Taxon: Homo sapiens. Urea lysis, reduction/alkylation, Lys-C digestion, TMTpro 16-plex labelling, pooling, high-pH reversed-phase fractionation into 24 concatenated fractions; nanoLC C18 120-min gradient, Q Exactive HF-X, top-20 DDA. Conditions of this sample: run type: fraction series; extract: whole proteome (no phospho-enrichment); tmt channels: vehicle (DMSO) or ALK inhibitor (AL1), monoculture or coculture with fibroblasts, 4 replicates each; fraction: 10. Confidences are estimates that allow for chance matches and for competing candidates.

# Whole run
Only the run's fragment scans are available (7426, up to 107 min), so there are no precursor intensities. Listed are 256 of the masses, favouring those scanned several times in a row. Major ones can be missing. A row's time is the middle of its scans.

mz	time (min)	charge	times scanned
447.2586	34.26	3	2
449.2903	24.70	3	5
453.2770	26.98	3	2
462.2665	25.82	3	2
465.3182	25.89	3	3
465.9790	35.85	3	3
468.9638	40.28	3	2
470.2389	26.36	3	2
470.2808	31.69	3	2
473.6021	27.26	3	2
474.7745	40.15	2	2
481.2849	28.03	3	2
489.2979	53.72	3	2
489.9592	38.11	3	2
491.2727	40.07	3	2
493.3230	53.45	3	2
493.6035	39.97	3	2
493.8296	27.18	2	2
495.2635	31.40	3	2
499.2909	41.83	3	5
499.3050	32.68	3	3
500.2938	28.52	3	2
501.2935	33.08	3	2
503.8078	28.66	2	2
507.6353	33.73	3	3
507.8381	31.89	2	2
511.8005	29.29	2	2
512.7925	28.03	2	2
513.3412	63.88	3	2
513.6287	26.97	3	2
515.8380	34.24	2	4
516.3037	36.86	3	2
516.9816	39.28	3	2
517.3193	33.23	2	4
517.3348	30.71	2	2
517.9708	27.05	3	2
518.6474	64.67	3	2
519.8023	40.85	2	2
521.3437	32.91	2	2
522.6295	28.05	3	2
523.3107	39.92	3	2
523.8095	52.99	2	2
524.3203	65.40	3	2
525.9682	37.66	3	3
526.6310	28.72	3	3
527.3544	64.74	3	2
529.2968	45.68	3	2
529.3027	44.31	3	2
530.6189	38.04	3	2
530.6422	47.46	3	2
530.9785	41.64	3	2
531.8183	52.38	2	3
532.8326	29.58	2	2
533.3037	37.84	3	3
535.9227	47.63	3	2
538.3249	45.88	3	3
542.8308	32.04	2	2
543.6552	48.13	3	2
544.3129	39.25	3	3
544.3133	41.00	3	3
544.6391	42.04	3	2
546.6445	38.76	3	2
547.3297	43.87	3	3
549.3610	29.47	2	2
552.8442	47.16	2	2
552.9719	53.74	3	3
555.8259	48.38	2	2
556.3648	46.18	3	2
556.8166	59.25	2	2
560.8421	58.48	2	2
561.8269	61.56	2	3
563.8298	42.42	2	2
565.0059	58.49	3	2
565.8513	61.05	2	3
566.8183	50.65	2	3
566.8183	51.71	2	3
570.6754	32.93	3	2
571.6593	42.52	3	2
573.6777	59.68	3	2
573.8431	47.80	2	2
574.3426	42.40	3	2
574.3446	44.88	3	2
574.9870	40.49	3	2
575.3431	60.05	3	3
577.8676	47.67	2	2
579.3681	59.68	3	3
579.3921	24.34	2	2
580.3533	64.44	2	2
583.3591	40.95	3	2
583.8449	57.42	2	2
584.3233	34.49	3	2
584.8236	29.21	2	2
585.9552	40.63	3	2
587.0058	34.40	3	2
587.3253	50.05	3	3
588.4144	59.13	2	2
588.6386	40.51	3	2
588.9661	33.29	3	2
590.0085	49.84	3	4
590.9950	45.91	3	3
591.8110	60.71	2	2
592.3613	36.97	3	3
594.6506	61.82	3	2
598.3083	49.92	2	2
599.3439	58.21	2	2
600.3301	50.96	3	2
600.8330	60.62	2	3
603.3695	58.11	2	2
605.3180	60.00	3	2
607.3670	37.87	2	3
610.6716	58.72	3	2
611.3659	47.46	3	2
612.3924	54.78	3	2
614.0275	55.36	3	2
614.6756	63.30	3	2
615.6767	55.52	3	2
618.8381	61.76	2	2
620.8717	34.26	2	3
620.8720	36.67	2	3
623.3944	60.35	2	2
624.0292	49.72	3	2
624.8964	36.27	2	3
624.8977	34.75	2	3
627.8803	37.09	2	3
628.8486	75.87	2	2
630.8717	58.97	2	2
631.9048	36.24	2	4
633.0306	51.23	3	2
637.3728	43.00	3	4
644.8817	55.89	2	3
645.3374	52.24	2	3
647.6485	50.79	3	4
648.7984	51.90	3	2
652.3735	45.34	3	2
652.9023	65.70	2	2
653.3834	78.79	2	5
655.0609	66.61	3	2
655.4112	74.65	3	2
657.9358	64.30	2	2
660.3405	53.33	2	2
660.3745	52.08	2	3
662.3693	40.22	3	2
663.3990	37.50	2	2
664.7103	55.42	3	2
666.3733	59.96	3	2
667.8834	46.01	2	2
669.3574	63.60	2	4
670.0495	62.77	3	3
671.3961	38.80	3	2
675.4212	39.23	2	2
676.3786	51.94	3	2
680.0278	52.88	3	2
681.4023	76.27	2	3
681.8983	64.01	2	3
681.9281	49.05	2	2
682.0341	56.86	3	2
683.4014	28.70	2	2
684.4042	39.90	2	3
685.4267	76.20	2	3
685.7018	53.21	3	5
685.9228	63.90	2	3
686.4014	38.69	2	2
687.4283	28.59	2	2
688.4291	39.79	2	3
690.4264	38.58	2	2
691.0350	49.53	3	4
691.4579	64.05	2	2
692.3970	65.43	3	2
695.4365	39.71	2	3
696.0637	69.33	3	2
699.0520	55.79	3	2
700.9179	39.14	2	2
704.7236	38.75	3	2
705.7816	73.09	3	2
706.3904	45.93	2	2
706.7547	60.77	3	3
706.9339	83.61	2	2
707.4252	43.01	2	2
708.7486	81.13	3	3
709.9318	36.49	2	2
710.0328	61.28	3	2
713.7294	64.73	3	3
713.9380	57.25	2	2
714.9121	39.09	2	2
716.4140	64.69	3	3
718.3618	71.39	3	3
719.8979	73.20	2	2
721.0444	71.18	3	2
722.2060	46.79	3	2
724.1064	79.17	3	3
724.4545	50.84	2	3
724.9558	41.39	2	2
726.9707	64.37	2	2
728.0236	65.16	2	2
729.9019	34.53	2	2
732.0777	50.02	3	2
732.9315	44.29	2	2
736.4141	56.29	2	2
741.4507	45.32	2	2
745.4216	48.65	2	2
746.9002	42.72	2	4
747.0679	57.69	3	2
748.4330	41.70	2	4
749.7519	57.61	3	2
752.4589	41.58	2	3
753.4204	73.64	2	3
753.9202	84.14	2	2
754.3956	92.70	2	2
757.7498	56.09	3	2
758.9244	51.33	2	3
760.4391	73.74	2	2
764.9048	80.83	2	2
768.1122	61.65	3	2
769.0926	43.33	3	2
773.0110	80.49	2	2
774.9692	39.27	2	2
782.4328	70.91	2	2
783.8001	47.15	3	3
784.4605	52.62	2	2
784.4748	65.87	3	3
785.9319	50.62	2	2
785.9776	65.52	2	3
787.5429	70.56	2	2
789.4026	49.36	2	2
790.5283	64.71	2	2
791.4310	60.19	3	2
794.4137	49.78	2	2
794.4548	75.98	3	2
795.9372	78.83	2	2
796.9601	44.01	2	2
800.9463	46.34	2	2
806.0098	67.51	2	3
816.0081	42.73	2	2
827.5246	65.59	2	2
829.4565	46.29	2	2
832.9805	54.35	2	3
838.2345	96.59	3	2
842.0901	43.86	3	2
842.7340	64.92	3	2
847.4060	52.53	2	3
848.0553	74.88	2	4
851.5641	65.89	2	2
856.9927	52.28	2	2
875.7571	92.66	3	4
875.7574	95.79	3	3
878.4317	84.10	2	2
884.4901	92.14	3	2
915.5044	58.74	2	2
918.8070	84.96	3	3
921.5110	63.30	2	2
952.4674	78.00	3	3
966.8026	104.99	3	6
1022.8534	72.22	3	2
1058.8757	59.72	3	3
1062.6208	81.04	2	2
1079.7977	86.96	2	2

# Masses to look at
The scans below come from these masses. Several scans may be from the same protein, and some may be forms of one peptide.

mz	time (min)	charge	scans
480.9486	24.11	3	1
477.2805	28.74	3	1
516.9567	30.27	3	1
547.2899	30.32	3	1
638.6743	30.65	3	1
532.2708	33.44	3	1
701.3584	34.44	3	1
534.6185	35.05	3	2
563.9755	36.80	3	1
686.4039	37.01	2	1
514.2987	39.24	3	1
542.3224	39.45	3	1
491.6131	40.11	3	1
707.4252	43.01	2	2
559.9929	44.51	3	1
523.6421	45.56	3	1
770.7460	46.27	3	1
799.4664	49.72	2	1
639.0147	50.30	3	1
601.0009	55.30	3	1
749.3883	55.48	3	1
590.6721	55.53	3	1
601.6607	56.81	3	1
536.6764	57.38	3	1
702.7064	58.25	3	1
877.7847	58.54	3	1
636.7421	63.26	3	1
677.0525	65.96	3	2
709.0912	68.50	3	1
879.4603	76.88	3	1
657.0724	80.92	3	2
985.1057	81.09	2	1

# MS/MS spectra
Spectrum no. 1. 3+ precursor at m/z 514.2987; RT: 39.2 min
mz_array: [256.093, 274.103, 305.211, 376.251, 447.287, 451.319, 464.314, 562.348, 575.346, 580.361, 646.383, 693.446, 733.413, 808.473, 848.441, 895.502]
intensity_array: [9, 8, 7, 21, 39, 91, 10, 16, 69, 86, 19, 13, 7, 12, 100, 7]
Best match: [TMTpro]-AAQASDLEK[TMTpro], very strong
Source protein: Transaldolase (TALDO1, P37837)
Fragment annotation: 451.32 y1; 580.36 y2; 693.45 y3; 808.47 y4; 895.50 y5; 376.25 b1; 447.29 b2; 575.35 b3; 646.38 b4; 733.41 b5; 848.44 b6; 562.35 y2-H2O; 256.09 int. ASD-H2O; 274.10 int. ASD; 305.21 tag ion

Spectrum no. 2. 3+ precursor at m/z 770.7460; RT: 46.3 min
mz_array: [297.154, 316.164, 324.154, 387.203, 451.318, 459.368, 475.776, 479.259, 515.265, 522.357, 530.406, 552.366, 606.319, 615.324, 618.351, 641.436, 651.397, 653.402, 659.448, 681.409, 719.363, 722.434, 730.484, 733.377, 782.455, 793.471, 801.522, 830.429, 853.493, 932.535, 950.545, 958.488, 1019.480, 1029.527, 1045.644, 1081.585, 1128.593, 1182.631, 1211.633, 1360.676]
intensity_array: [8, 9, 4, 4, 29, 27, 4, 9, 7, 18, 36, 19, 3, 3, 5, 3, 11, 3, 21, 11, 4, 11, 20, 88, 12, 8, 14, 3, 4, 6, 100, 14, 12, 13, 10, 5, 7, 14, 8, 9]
Best match: [TMTpro]-QNADPQAVTMPATETK[TMTpro], very strong
Source protein: Melanoma-associated antigen D2 (MAGED2, Q9UNF1)
Fragment annotation: 451.32 y1; 552.37 y2; 681.41 y3; 782.46 y4; 853.49 y5; 950.55 y6; 475.78 y6 2+; 1081.59 y7; 1182.63 y8; 618.35 b3; 733.38 b4; 830.43 b5; 958.49 b6; 1029.53 b7; 1128.59 b8; 1360.68 b10; 932.54 y6-H2O; 1211.63 b9-H2O; 297.15 int. PQA

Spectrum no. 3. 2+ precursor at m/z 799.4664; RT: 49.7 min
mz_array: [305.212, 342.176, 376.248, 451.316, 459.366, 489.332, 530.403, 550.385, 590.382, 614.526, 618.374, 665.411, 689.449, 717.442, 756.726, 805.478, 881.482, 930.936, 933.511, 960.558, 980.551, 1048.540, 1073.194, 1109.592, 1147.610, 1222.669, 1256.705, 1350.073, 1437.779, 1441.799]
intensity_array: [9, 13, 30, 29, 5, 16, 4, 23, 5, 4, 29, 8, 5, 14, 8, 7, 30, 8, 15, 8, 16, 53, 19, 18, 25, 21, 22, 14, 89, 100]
Best match: [TMTpro]-ALEVSEDVK[TMTpro], very strong
Source protein: Melanoma-associated antigen D2 (MAGED2, Q9UNF1)
Fragment annotation: 451.32 y1; 550.39 y2; 665.41 y3; 881.48 y5; 980.55 y6; 1109.59 y7; 1222.67 y8; 376.25 b1; 489.33 b2; 618.37 b3; 717.44 b4; 933.51 b6; 1048.54 b7; 1147.61 b8; 590.38 a3; 689.45 a4; 305.21 tag ion

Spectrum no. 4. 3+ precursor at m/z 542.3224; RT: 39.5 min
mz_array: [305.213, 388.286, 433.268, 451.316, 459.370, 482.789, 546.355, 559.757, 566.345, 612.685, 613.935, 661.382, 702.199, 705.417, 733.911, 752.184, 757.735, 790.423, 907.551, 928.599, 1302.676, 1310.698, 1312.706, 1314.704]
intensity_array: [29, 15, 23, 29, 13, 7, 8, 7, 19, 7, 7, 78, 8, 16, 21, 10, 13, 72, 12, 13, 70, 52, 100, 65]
Best match: [TMTpro]-QIDEIRDK[TMTpro], very strong
Source protein: DNA repair protein RAD50 (RAD50, Q92878)
Fragment annotation: 451.32 y1; 566.35 y2; 482.79 y5 2+; 433.27 b1; 546.36 b2; 661.38 b3; 790.42 b4; 705.42 y3-NH3; 305.21 tag ion

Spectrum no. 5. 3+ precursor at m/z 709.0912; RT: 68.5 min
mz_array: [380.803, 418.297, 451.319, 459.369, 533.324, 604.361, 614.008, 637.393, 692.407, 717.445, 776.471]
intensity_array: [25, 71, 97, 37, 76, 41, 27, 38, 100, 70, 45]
Best match: [TMTpro]-IDALLSSSQIRWK[TMTpro], strong
Source protein: Spermatogenesis-defective protein 39 homolog (VIPAS39, Q9H9C1)
Fragment annotation: 451.32 y1; 637.39 y2; 418.30 b1; 533.32 b2; 604.36 b3; 717.45 b4; 776.47 y3-NH3

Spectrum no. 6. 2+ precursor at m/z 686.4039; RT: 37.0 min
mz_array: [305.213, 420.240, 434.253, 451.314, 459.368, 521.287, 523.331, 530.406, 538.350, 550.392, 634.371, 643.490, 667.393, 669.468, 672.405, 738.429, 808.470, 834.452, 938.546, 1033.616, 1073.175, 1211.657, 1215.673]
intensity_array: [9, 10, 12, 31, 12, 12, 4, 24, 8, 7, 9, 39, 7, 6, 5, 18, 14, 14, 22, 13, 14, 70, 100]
Best match: [TMTpro]-ESIAESK[TMTpro], very strong
Source protein: Protein O-GlcNAcase (OGA, O60502)
Fragment annotation: 451.31 y1; 538.35 y2; 667.39 y3; 738.43 y4; 938.55 y6; 434.25 b1; 521.29 b2; 634.37 b3; 834.45 b5; 305.21 tag ion

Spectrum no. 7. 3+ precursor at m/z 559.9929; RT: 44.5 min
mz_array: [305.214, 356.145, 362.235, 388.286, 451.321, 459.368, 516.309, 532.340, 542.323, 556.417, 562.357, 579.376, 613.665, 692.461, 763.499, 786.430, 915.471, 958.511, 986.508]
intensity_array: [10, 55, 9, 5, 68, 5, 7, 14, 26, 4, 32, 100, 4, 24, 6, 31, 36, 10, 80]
Best match: [TMTpro]-GPTPEEAIQK[TMTpro], very strong
Source protein: Charged multivesicular body protein 4a (CHMP4A, Q9BY43)
Fragment annotation: 451.32 y1; 579.38 y2; 692.46 y3; 763.50 y4; 362.24 b1; 786.43 b5; 915.47 b6; 986.51 b7; 542.32 b3-H2O; 532.34 a3; 958.51 a7; 356.15 int. PEE; 305.21 tag ion

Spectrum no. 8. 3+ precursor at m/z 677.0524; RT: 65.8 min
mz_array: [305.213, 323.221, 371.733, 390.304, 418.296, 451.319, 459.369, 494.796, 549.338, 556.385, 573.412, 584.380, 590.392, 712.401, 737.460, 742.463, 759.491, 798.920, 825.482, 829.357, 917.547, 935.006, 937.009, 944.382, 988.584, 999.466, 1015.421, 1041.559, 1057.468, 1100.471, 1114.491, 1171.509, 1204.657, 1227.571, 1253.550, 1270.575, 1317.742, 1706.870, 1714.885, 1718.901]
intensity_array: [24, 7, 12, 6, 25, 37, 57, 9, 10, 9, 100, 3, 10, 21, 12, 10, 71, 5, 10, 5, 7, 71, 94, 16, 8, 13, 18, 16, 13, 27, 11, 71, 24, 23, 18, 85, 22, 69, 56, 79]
Best match: [TMTpro]-IMYLSEAYFRK[TMTpro], very strong
Source protein: Sulfide:quinone oxidoreductase, mitochondrial (SQOR, Q9Y6N5)
Fragment annotation: 451.32 y1; 917.55 y4; 988.58 y5; 494.80 y5 2+; 1204.66 y7; 1317.74 y8; 418.30 b1; 549.34 b2; 712.40 b3; 825.48 b4; 1041.56 b6; 590.39 y2-NH3; 737.46 y3-NH3; 390.30 a1; 305.21 tag ion

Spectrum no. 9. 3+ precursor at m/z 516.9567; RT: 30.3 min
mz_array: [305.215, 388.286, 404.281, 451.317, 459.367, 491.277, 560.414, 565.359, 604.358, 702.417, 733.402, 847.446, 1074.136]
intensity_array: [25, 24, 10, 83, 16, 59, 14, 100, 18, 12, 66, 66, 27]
Best match: [TMTpro]-ADLENHNK[TMTpro], strong
Source protein: E3 ubiquitin-protein ligase HERC2 (HERC2, O95714)
Fragment annotation: 451.32 y1; 565.36 y2; 702.42 y3; 491.28 b2; 604.36 b3; 733.40 b4; 847.45 b5; 305.22 tag ion

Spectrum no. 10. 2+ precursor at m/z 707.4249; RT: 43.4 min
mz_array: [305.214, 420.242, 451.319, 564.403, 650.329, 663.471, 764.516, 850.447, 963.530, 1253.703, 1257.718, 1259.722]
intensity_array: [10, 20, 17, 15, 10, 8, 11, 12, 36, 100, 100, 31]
Best match: [TMTpro]-DTETVLK[TMTpro], very strong
Source protein: ADP-ribosylation factor GTPase-activating protein 3 (ARFGAP3, Q9NP61)
Fragment annotation: 451.32 y1; 564.40 y2; 663.47 y3; 764.52 y4; 420.24 b1; 650.33 b3; 850.45 b5; 963.53 b6; 305.21 tag ion

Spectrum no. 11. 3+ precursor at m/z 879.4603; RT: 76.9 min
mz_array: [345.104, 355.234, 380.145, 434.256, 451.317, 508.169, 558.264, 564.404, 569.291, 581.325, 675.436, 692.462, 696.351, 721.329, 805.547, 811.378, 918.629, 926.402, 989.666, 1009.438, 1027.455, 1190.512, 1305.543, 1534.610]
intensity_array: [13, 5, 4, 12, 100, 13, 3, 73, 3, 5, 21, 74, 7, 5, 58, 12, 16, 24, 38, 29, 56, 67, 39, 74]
Best match: [TMTpro]-EFDDDTYDNDIALLQLK[TMTpro], very strong
Source protein: Tissue-type plasminogen activator (PLAT, P00750)
Fragment annotation: 451.32 y1; 564.40 y2; 692.46 y3; 805.55 y4; 918.63 y5; 989.67 y6; 434.26 b1; 581.33 b2; 696.35 b3; 811.38 b4; 926.40 b5; 1027.46 b6; 1190.51 b7; 1305.54 b8; 1534.61 b10; 675.44 y3-NH3; 1009.44 b6-H2O; 345.10 int. DND; 355.23 int. LLQ; 380.15 int. DTY; 508.17 int. YDND

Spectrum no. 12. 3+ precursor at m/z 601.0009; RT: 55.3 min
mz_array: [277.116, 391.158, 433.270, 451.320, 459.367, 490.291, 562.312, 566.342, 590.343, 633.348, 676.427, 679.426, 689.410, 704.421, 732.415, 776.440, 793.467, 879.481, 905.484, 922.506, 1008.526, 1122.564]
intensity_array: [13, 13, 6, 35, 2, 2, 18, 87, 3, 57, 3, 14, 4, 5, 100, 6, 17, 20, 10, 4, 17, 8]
Best match: [TMTpro]-QEAVFENLDK[TMTpro], very strong
Source protein: Sulfide:quinone oxidoreductase, mitochondrial (SQOR, Q9Y6N5)
Fragment annotation: 451.32 y1; 566.34 y2; 679.43 y3; 793.47 y4; 922.51 y5; 433.27 b1; 562.31 b2; 633.35 b3; 732.42 b4; 879.48 b5; 1008.53 b6; 1122.56 b7; 776.44 y4-NH3; 905.48 y5-NH3; 704.42 a4; 277.12 int. FE; 391.16 int. FEN

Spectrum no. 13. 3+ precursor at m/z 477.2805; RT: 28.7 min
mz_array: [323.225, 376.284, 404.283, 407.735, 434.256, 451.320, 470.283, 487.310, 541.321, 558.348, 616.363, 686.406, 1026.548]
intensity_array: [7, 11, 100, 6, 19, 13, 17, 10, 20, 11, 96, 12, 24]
Best match: [TMTpro]-VPDQGAAGVRR, strong
Source protein: Unconventional myosin-Ie (MYO1E, Q12965)
Fragment annotation: 487.31 y4; 558.35 y5; 686.41 y7; 407.74 y8 2+; 1026.55 y10; 404.28 b1; 616.36 b3; 470.28 y4-NH3; 541.32 y5-NH3; 376.28 a1

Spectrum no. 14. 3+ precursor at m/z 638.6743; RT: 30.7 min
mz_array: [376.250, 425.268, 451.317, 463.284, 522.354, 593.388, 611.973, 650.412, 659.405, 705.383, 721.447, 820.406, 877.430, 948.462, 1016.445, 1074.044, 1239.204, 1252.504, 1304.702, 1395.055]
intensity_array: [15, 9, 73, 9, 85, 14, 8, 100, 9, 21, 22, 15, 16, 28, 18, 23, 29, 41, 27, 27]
Best match: [TMTpro]-ASGGQDGAASSAGAAK[TMTpro], very strong
Source protein: Nucleolar pre-ribosomal-associated protein 1 (URB1, O60287)
Fragment annotation: 451.32 y1; 522.35 y2; 593.39 y3; 650.41 y4; 721.45 y5; 376.25 b1; 463.28 b2; 705.38 b5; 820.41 b6; 877.43 b7; 948.46 b8

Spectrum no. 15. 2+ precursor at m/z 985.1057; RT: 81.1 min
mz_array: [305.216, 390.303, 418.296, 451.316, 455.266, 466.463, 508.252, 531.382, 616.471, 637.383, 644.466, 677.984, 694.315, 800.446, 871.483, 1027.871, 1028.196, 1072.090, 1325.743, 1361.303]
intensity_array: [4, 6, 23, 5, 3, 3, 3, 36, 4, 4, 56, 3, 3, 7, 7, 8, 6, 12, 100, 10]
Best match: [TMTpro]-IIIPPFLAYGEK[TMTpro], very strong
Source protein: Peptidyl-prolyl cis-trans isomerase FKBP10 (FKBP10, Q96AY3)
Fragment annotation: 451.32 y1; 637.38 y3; 800.45 y4; 871.48 y5; 1325.74 y9; 418.30 b1; 531.38 b2; 644.47 b3; 390.30 a1; 616.47 a3; 455.27 int. IPPF; 305.22 tag ion

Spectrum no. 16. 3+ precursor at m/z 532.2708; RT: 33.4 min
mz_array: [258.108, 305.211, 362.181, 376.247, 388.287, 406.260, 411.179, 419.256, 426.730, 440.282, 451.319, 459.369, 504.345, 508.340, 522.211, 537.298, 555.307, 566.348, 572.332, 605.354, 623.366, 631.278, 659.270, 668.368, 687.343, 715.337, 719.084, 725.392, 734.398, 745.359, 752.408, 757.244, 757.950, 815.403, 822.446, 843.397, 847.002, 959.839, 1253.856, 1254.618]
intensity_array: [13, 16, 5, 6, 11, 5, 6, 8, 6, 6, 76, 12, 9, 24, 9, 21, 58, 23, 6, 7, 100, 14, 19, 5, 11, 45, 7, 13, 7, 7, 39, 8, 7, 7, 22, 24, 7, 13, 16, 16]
Best match: [TMTpro]-YSC[Carbamidomethyl]QEGDK[TMTpro], very strong
Source protein: Protein S100-A2 (S100A2, P29034)
Fragment annotation: 451.32 y1; 566.35 y2; 623.37 y3; 752.41 y4; 555.31 b2; 715.34 b3; 843.40 b4; 605.35 y3-H2O; 734.40 y4-H2O; 537.30 b2-H2O; 440.28 a1; 687.34 a3; 815.40 a4; 258.11 int. QE; 305.21 tag ion

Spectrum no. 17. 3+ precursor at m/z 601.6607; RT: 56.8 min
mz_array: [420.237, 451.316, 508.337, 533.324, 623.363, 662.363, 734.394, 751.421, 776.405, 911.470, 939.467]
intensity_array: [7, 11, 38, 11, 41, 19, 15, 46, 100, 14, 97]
Best match: [TMTpro]-DIENYIQDGK[TMTpro], very strong
Source protein: DNA repair protein RAD50 (RAD50, Q92878)
Fragment annotation: 451.32 y1; 508.34 y2; 623.36 y3; 751.42 y4; 420.24 b1; 533.32 b2; 662.36 b3; 776.41 b4; 939.47 b5; 734.39 y4-NH3; 911.47 a5

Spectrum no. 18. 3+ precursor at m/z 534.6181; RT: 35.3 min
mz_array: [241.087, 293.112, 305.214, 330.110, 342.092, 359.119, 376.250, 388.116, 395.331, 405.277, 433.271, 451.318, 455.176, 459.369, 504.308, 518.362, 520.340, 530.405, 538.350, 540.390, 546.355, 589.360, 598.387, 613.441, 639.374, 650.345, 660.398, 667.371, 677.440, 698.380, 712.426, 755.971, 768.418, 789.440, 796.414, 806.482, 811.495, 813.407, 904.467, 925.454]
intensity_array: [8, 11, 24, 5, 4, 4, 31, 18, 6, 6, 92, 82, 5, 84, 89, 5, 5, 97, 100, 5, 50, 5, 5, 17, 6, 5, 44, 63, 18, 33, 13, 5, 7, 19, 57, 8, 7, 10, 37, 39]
Best match: [TMTpro]-QLNEDC[Carbamidomethyl]SK[TMTpro], very strong
Source protein: CCN family member 1 (CCN1, O00622)
Fragment annotation: 451.32 y1; 538.35 y2; 698.38 y3; 813.41 y4; 433.27 b1; 546.36 b2; 660.40 b3; 789.44 b4; 904.47 b5; 520.34 y2-H2O; 405.28 a1; 518.36 a2; 359.12 int. NED; 305.21 tag ion

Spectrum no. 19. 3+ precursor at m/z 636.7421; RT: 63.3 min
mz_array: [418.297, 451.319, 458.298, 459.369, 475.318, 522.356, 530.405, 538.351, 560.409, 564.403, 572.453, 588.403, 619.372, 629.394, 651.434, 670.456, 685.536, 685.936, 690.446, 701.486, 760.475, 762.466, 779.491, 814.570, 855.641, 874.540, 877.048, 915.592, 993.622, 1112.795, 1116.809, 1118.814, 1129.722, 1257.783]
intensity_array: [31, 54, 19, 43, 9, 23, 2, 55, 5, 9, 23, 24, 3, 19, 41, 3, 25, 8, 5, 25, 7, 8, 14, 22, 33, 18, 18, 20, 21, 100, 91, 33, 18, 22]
Best match: [TMTpro]-RLLLDTLQLSK[TMTpro], very strong
Source protein: Phosphatidylinositol 3,4,5-trisphosphate 5-phosphatase 2 (INPPL1, O15357)
Fragment annotation: 451.32 y1; 538.35 y2; 651.43 y3; 779.49 y4; 993.62 y6; 915.59 b5; 458.30 b5 2+; 1129.72 b7; 1257.78 b8; 629.39 b8 2+; 685.94 b9 2+; 762.47 y4-NH3; 670.46 b3-NH3

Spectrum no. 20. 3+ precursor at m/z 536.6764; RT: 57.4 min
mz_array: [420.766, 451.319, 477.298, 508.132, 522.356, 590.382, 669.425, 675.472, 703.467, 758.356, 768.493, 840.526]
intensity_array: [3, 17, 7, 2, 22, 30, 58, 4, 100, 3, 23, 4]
Best match: [TMTpro]-TALLHVFAK[TMTpro], very strong
Source protein: Rho-related GTP-binding protein RhoE (RND3, P61587)
Fragment annotation: 451.32 y1; 522.36 y2; 669.43 y3; 768.49 y4; 477.30 b2; 590.38 b3; 703.47 b4; 840.53 b5; 420.77 b5 2+; 675.47 a4

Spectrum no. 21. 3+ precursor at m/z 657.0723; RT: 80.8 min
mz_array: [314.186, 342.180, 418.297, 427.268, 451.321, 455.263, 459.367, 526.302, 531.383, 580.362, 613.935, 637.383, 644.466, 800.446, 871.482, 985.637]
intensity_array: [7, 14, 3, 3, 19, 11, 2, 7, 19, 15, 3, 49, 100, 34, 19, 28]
The same neutral mass as scan 15, at another charge and at about the same time. Shared peaks include scan 15's b1, b2, b3, y1, y3, y4 and y5.
Best match: [TMTpro]-IIIPPFLAYGEK[TMTpro], very strong
Source protein: Peptidyl-prolyl cis-trans isomerase FKBP10 (FKBP10, Q96AY3)
Fragment annotation: 451.32 y1; 580.36 y2; 637.38 y3; 800.45 y4; 871.48 y5; 418.30 b1; 531.38 b2; 644.47 b3; 985.64 b6; 342.18 int. PPF; 455.26 int. IPPF; 526.30 int. PPFLA

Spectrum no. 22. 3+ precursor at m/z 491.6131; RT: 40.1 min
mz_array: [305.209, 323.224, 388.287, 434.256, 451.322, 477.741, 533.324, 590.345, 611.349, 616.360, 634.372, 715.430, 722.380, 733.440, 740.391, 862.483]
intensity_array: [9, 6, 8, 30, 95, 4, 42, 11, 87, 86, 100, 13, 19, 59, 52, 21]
Best match: [TMTpro]-EVTVEC[Carbamidomethyl]K[TMTpro], very strong
Source protein: Sodium/potassium-transporting ATPase subunit beta-3 (ATP1B3, P54709)
Fragment annotation: 451.32 y1; 611.35 y2; 740.39 y3; 434.26 b1; 533.32 b2; 634.37 b3; 733.44 b4; 862.48 b5; 722.38 y3-H2O; 616.36 b3-H2O; 715.43 b4-H2O

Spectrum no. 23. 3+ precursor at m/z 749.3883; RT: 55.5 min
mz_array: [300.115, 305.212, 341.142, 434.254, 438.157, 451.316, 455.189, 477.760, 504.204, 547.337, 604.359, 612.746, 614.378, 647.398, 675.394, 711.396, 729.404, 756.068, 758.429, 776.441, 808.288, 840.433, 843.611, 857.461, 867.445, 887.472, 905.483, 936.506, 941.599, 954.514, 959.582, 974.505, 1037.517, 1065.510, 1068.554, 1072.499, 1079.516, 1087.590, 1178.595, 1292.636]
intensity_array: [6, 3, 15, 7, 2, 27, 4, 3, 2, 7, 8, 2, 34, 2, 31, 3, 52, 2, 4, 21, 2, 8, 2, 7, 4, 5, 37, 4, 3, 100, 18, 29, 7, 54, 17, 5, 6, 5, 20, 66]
Best match: [TMTpro]-ELGATEC[Carbamidomethyl]INPQDYK[TMTpro], very strong
Source protein: All-trans-retinol dehydrogenase [NAD(+)] ADH1B (ADH1B, P00325) (or a close relative)
Fragment annotation: 451.32 y1; 614.38 y2; 729.40 y3; 857.46 y4; 954.51 y5; 477.76 y5 2+; 1068.55 y6; 434.25 b1; 547.34 b2; 604.36 b3; 675.39 b4; 776.44 b5; 905.48 b6; 1065.51 b7; 1178.60 b8; 1292.64 b9; 711.40 y3-H2O; 840.43 y4-NH3; 936.51 y5-H2O; 758.43 b5-H2O; 887.47 b6-H2O; 647.40 a4; 1037.52 a7; 341.14 int. PQD; 504.20 int. TEC[Carbamidomethyl]I; 305.21 tag ion

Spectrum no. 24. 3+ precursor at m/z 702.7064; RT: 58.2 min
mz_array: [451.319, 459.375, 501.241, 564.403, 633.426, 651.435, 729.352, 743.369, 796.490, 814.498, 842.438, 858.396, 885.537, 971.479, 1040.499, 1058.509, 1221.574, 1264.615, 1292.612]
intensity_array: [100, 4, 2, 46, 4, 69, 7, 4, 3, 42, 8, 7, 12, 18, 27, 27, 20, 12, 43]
Best match: IDTRNELESYAYSLK[TMTpro], very strong
Source protein: Endoplasmic reticulum chaperone BiP (HSPA5, P11021)
Fragment annotation: 451.32 y1; 564.40 y2; 651.44 y3; 814.50 y4; 885.54 y5; 729.35 b6; 842.44 b7; 971.48 b8; 1058.51 b9; 1221.57 b10; 1292.61 b11; 633.43 y3-H2O; 796.49 y4-H2O; 1040.50 b9-H2O; 1264.62 a11; 501.24 int. TRNE

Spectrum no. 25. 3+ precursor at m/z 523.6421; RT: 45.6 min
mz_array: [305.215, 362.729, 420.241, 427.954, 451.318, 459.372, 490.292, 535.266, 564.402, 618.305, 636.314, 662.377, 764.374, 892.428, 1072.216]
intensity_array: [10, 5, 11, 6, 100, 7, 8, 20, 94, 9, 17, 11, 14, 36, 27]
Best match: [TMTpro]-DDTQQILK[TMTpro], very strong
Source protein: N-myc-interactor (NMI, Q13287)
Fragment annotation: 451.32 y1; 564.40 y2; 420.24 b1; 535.27 b2; 636.31 b3; 764.37 b4; 892.43 b5; 618.31 b3-H2O; 305.22 tag ion

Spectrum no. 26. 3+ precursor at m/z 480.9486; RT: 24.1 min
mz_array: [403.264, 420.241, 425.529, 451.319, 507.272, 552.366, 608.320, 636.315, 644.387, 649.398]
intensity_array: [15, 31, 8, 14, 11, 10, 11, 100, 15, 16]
Best match: [TMTpro]-DSEPRTK[TMTpro], strong
Source protein: Receptor-type tyrosine-protein phosphatase S (PTPRS, Q13332)
Fragment annotation: 451.32 y1; 552.37 y2; 403.26 y4 2+; 420.24 b1; 507.27 b2; 636.32 b3; 608.32 a3

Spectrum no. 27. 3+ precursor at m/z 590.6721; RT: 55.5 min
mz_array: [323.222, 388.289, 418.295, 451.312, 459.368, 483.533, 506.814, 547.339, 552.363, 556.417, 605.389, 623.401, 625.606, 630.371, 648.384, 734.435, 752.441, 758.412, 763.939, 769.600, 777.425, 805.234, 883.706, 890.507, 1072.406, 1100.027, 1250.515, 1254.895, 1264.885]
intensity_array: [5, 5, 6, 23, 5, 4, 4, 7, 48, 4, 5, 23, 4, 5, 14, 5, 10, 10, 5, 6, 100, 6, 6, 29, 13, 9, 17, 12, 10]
Best match: [TMTpro]-LETELQEATK[TMTpro], strong
Source protein: N-myc-interactor (NMI, Q13287)
Fragment annotation: 451.31 y1; 552.36 y2; 623.40 y3; 752.44 y4; 418.30 b1; 547.34 b2; 648.38 b3; 777.43 b4; 890.51 b5; 605.39 y3-H2O; 734.44 y4-H2O; 630.37 b3-H2O

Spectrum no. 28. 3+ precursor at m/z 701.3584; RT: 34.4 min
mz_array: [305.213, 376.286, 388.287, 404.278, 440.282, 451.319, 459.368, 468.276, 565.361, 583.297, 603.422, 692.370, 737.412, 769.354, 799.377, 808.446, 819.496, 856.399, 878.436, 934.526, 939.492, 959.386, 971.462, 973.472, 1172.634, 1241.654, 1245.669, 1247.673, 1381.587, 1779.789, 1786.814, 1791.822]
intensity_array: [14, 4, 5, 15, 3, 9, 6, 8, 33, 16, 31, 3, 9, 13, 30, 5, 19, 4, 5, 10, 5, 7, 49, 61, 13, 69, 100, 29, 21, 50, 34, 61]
Best match: [TMTpro]-VC[Carbamidomethyl]QGEREMAGDNK[TMTpro], strong
Source protein: Stress-70 protein, mitochondrial (HSPA9, P38646)
Fragment annotation: 451.32 y1; 565.36 y2; 737.41 y4; 808.45 y5; 939.49 y6; 404.28 b1; 692.37 b3; 878.44 b5; 769.35 b11 2+; 376.29 a1; 305.21 tag ion

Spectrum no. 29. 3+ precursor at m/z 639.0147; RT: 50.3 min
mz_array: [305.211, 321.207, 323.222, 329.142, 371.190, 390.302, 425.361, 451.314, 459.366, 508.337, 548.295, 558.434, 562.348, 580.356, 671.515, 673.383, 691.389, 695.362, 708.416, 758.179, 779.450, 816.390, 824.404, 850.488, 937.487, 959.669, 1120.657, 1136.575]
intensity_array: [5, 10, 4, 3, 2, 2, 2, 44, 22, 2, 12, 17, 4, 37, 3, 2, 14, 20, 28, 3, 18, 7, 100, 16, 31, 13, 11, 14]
Best match: [TMTpro]-ENFELQAAQEK[TMTpro], very strong
Source protein: Ankyrin repeat domain-containing protein 17 (ANKRD17, O75179)
Fragment annotation: 451.31 y1; 580.36 y2; 708.42 y3; 779.45 y4; 850.49 y5; 548.30 b2; 695.36 b3; 824.40 b4; 937.49 b5; 1136.58 b7; 562.35 y2-H2O; 691.39 y3-NH3; 329.14 int. AQE; 371.19 int. ELQ; 305.21 tag ion

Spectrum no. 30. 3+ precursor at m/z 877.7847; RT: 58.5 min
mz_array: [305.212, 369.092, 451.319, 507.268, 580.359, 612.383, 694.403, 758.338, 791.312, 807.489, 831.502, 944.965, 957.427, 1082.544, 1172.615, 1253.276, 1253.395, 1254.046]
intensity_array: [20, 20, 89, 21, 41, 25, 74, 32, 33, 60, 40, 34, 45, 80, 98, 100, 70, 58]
Best match: [TMTpro]-ERIQPEDMFVC[Carbamidomethyl]DINEK[TMTpro], strong
Source protein: Methylthioribulose-1-phosphate dehydratase (APIP, Q96GX9)
Fragment annotation: 451.32 y1; 580.36 y2; 694.40 y3; 807.49 y4; 1082.54 y6; 831.50 b4; 1172.62 b7; 305.21 tag ion

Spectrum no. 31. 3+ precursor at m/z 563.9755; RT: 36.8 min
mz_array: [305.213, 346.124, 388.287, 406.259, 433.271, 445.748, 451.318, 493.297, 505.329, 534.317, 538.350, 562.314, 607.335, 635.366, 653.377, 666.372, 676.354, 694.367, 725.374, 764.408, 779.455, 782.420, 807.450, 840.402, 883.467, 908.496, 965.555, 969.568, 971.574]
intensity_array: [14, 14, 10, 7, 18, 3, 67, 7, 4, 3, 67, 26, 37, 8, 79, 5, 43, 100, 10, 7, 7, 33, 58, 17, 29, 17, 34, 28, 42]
Best match: [TMTpro]-TSNSLTEDSK[TMTpro], very strong
Source protein: TP53-binding protein 1 (TP53BP1, Q12888)
Fragment annotation: 451.32 y1; 538.35 y2; 653.38 y3; 782.42 y4; 883.47 y5; 406.26 b1; 493.30 b2; 607.34 b3; 694.37 b4; 807.45 b5; 908.50 b6; 635.37 y3-H2O; 764.41 y4-H2O; 676.35 b4-H2O; 666.37 a4; 779.46 a5; 346.12 int. TED; 305.21 tag ion

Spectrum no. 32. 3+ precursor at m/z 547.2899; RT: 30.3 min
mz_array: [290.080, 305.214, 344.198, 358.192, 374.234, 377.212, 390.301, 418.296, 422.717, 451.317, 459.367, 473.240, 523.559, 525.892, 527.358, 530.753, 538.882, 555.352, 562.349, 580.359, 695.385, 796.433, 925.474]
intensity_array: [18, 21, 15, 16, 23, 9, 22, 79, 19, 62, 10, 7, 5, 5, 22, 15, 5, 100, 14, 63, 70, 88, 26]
Best match: [TMTpro]-IHC[Carbamidomethyl]ETDEK[TMTpro], very strong
Source protein: ATP-dependent RNA helicase DDX24 (DDX24, Q9GZR7)
Fragment annotation: 451.32 y1; 580.36 y2; 695.39 y3; 796.43 y4; 925.47 y5; 418.30 b1; 555.35 b2; 358.19 b3 2+; 422.72 b4 2+; 473.24 b5 2+; 530.75 b6 2+; 562.35 y2-H2O; 390.30 a1; 527.36 a2; 290.08 int. C[Carbamidomethyl]E; 305.21 tag ion

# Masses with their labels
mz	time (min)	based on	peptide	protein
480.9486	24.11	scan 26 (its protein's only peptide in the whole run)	[TMTpro]-DSEPRTK[TMTpro]	PTPRS (rests on one peptide)
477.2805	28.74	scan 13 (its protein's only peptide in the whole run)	[TMTpro]-VPDQGAAGVRR	MYO1E (rests on one peptide)
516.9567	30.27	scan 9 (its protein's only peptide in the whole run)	[TMTpro]-ADLENHNK[TMTpro]	HERC2 (rests on one peptide)
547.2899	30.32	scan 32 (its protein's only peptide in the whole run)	[TMTpro]-IHC[Carbamidomethyl]ETDEK[TMTpro]	DDX24 (rests on one peptide)
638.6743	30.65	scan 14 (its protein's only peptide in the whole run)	[TMTpro]-ASGGQDGAASSAGAAK[TMTpro]	URB1 (rests on one peptide)
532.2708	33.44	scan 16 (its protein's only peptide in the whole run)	[TMTpro]-YSC[Carbamidomethyl]QEGDK[TMTpro]	S100A2 (rests on one peptide)
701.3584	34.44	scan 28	[TMTpro]-VC[Carbamidomethyl]QGEREMAGDNK[TMTpro]	HSPA9
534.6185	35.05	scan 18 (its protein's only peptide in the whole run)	[TMTpro]-QLNEDC[Carbamidomethyl]SK[TMTpro]	CCN1 (rests on one peptide)
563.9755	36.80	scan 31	[TMTpro]-TSNSLTEDSK[TMTpro]	TP53BP1
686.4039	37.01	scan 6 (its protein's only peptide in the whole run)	[TMTpro]-ESIAESK[TMTpro]	OGA (rests on one peptide)
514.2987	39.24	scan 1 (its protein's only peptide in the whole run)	[TMTpro]-AAQASDLEK[TMTpro]	TALDO1 (rests on one peptide)
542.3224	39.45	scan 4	[TMTpro]-QIDEIRDK[TMTpro]	RAD50
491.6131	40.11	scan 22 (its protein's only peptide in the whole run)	[TMTpro]-EVTVEC[Carbamidomethyl]K[TMTpro]	ATP1B3 (rests on one peptide)
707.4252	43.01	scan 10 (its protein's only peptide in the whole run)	[TMTpro]-DTETVLK[TMTpro]	ARFGAP3 (rests on one peptide)
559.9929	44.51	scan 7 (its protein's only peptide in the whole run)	[TMTpro]-GPTPEEAIQK[TMTpro]	CHMP4A (rests on one peptide)
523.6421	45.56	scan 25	[TMTpro]-DDTQQILK[TMTpro]	NMI
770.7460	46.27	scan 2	[TMTpro]-QNADPQAVTMPATETK[TMTpro]	MAGED2
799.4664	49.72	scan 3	[TMTpro]-ALEVSEDVK[TMTpro]	MAGED2
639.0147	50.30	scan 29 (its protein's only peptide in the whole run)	[TMTpro]-ENFELQAAQEK[TMTpro]	ANKRD17 (rests on one peptide)
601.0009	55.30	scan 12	[TMTpro]-QEAVFENLDK[TMTpro]	SQOR
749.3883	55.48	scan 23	[TMTpro]-ELGATEC[Carbamidomethyl]INPQDYK[TMTpro]	ADH1B (or a close relative)
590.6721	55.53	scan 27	[TMTpro]-LETELQEATK[TMTpro]	NMI
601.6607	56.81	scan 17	[TMTpro]-DIENYIQDGK[TMTpro]	RAD50
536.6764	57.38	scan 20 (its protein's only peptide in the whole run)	[TMTpro]-TALLHVFAK[TMTpro]	RND3 (rests on one peptide)
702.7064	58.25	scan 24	IDTRNELESYAYSLK[TMTpro]	HSPA5
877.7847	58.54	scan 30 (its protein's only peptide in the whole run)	[TMTpro]-ERIQPEDMFVC[Carbamidomethyl]DINEK[TMTpro]	APIP (rests on one peptide)
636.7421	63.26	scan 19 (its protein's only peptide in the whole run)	[TMTpro]-RLLLDTLQLSK[TMTpro]	INPPL1 (rests on one peptide)
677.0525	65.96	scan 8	[TMTpro]-IMYLSEAYFRK[TMTpro]	SQOR
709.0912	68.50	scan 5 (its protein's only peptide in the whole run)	[TMTpro]-IDALLSSSQIRWK[TMTpro]	VIPAS39 (rests on one peptide)
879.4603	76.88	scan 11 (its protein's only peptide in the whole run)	[TMTpro]-EFDDDTYDNDIALLQLK[TMTpro]	PLAT (rests on one peptide)
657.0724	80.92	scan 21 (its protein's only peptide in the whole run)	[TMTpro]-IIIPPFLAYGEK[TMTpro]	FKBP10 (rests on one peptide)
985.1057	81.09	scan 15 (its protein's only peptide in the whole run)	[TMTpro]-IIIPPFLAYGEK[TMTpro]	FKBP10 (rests on one peptide)

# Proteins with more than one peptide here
- Scans 2 and 3: 2 peptides of Melanoma-associated antigen D2 (MAGED2, Q9UNF1). These scans cover residues 48-56 and 109-124 of its 606 residues.
- Scans 4 and 17: 2 peptides of DNA repair protein RAD50 (RAD50, Q92878). These scans cover residues 428-435 and 960-969 of its 1312 residues.
- Scans 8 and 12: 2 peptides of Sulfide:quinone oxidoreductase, mitochondrial (SQOR, Q9Y6N5). These scans cover residues 208-218 and 271-280 of its 450 residues.
- Scans 25 and 27: 2 peptides of N-myc-interactor (NMI, Q13287). These scans cover residues 6-13 and 47-56 of its 307 residues.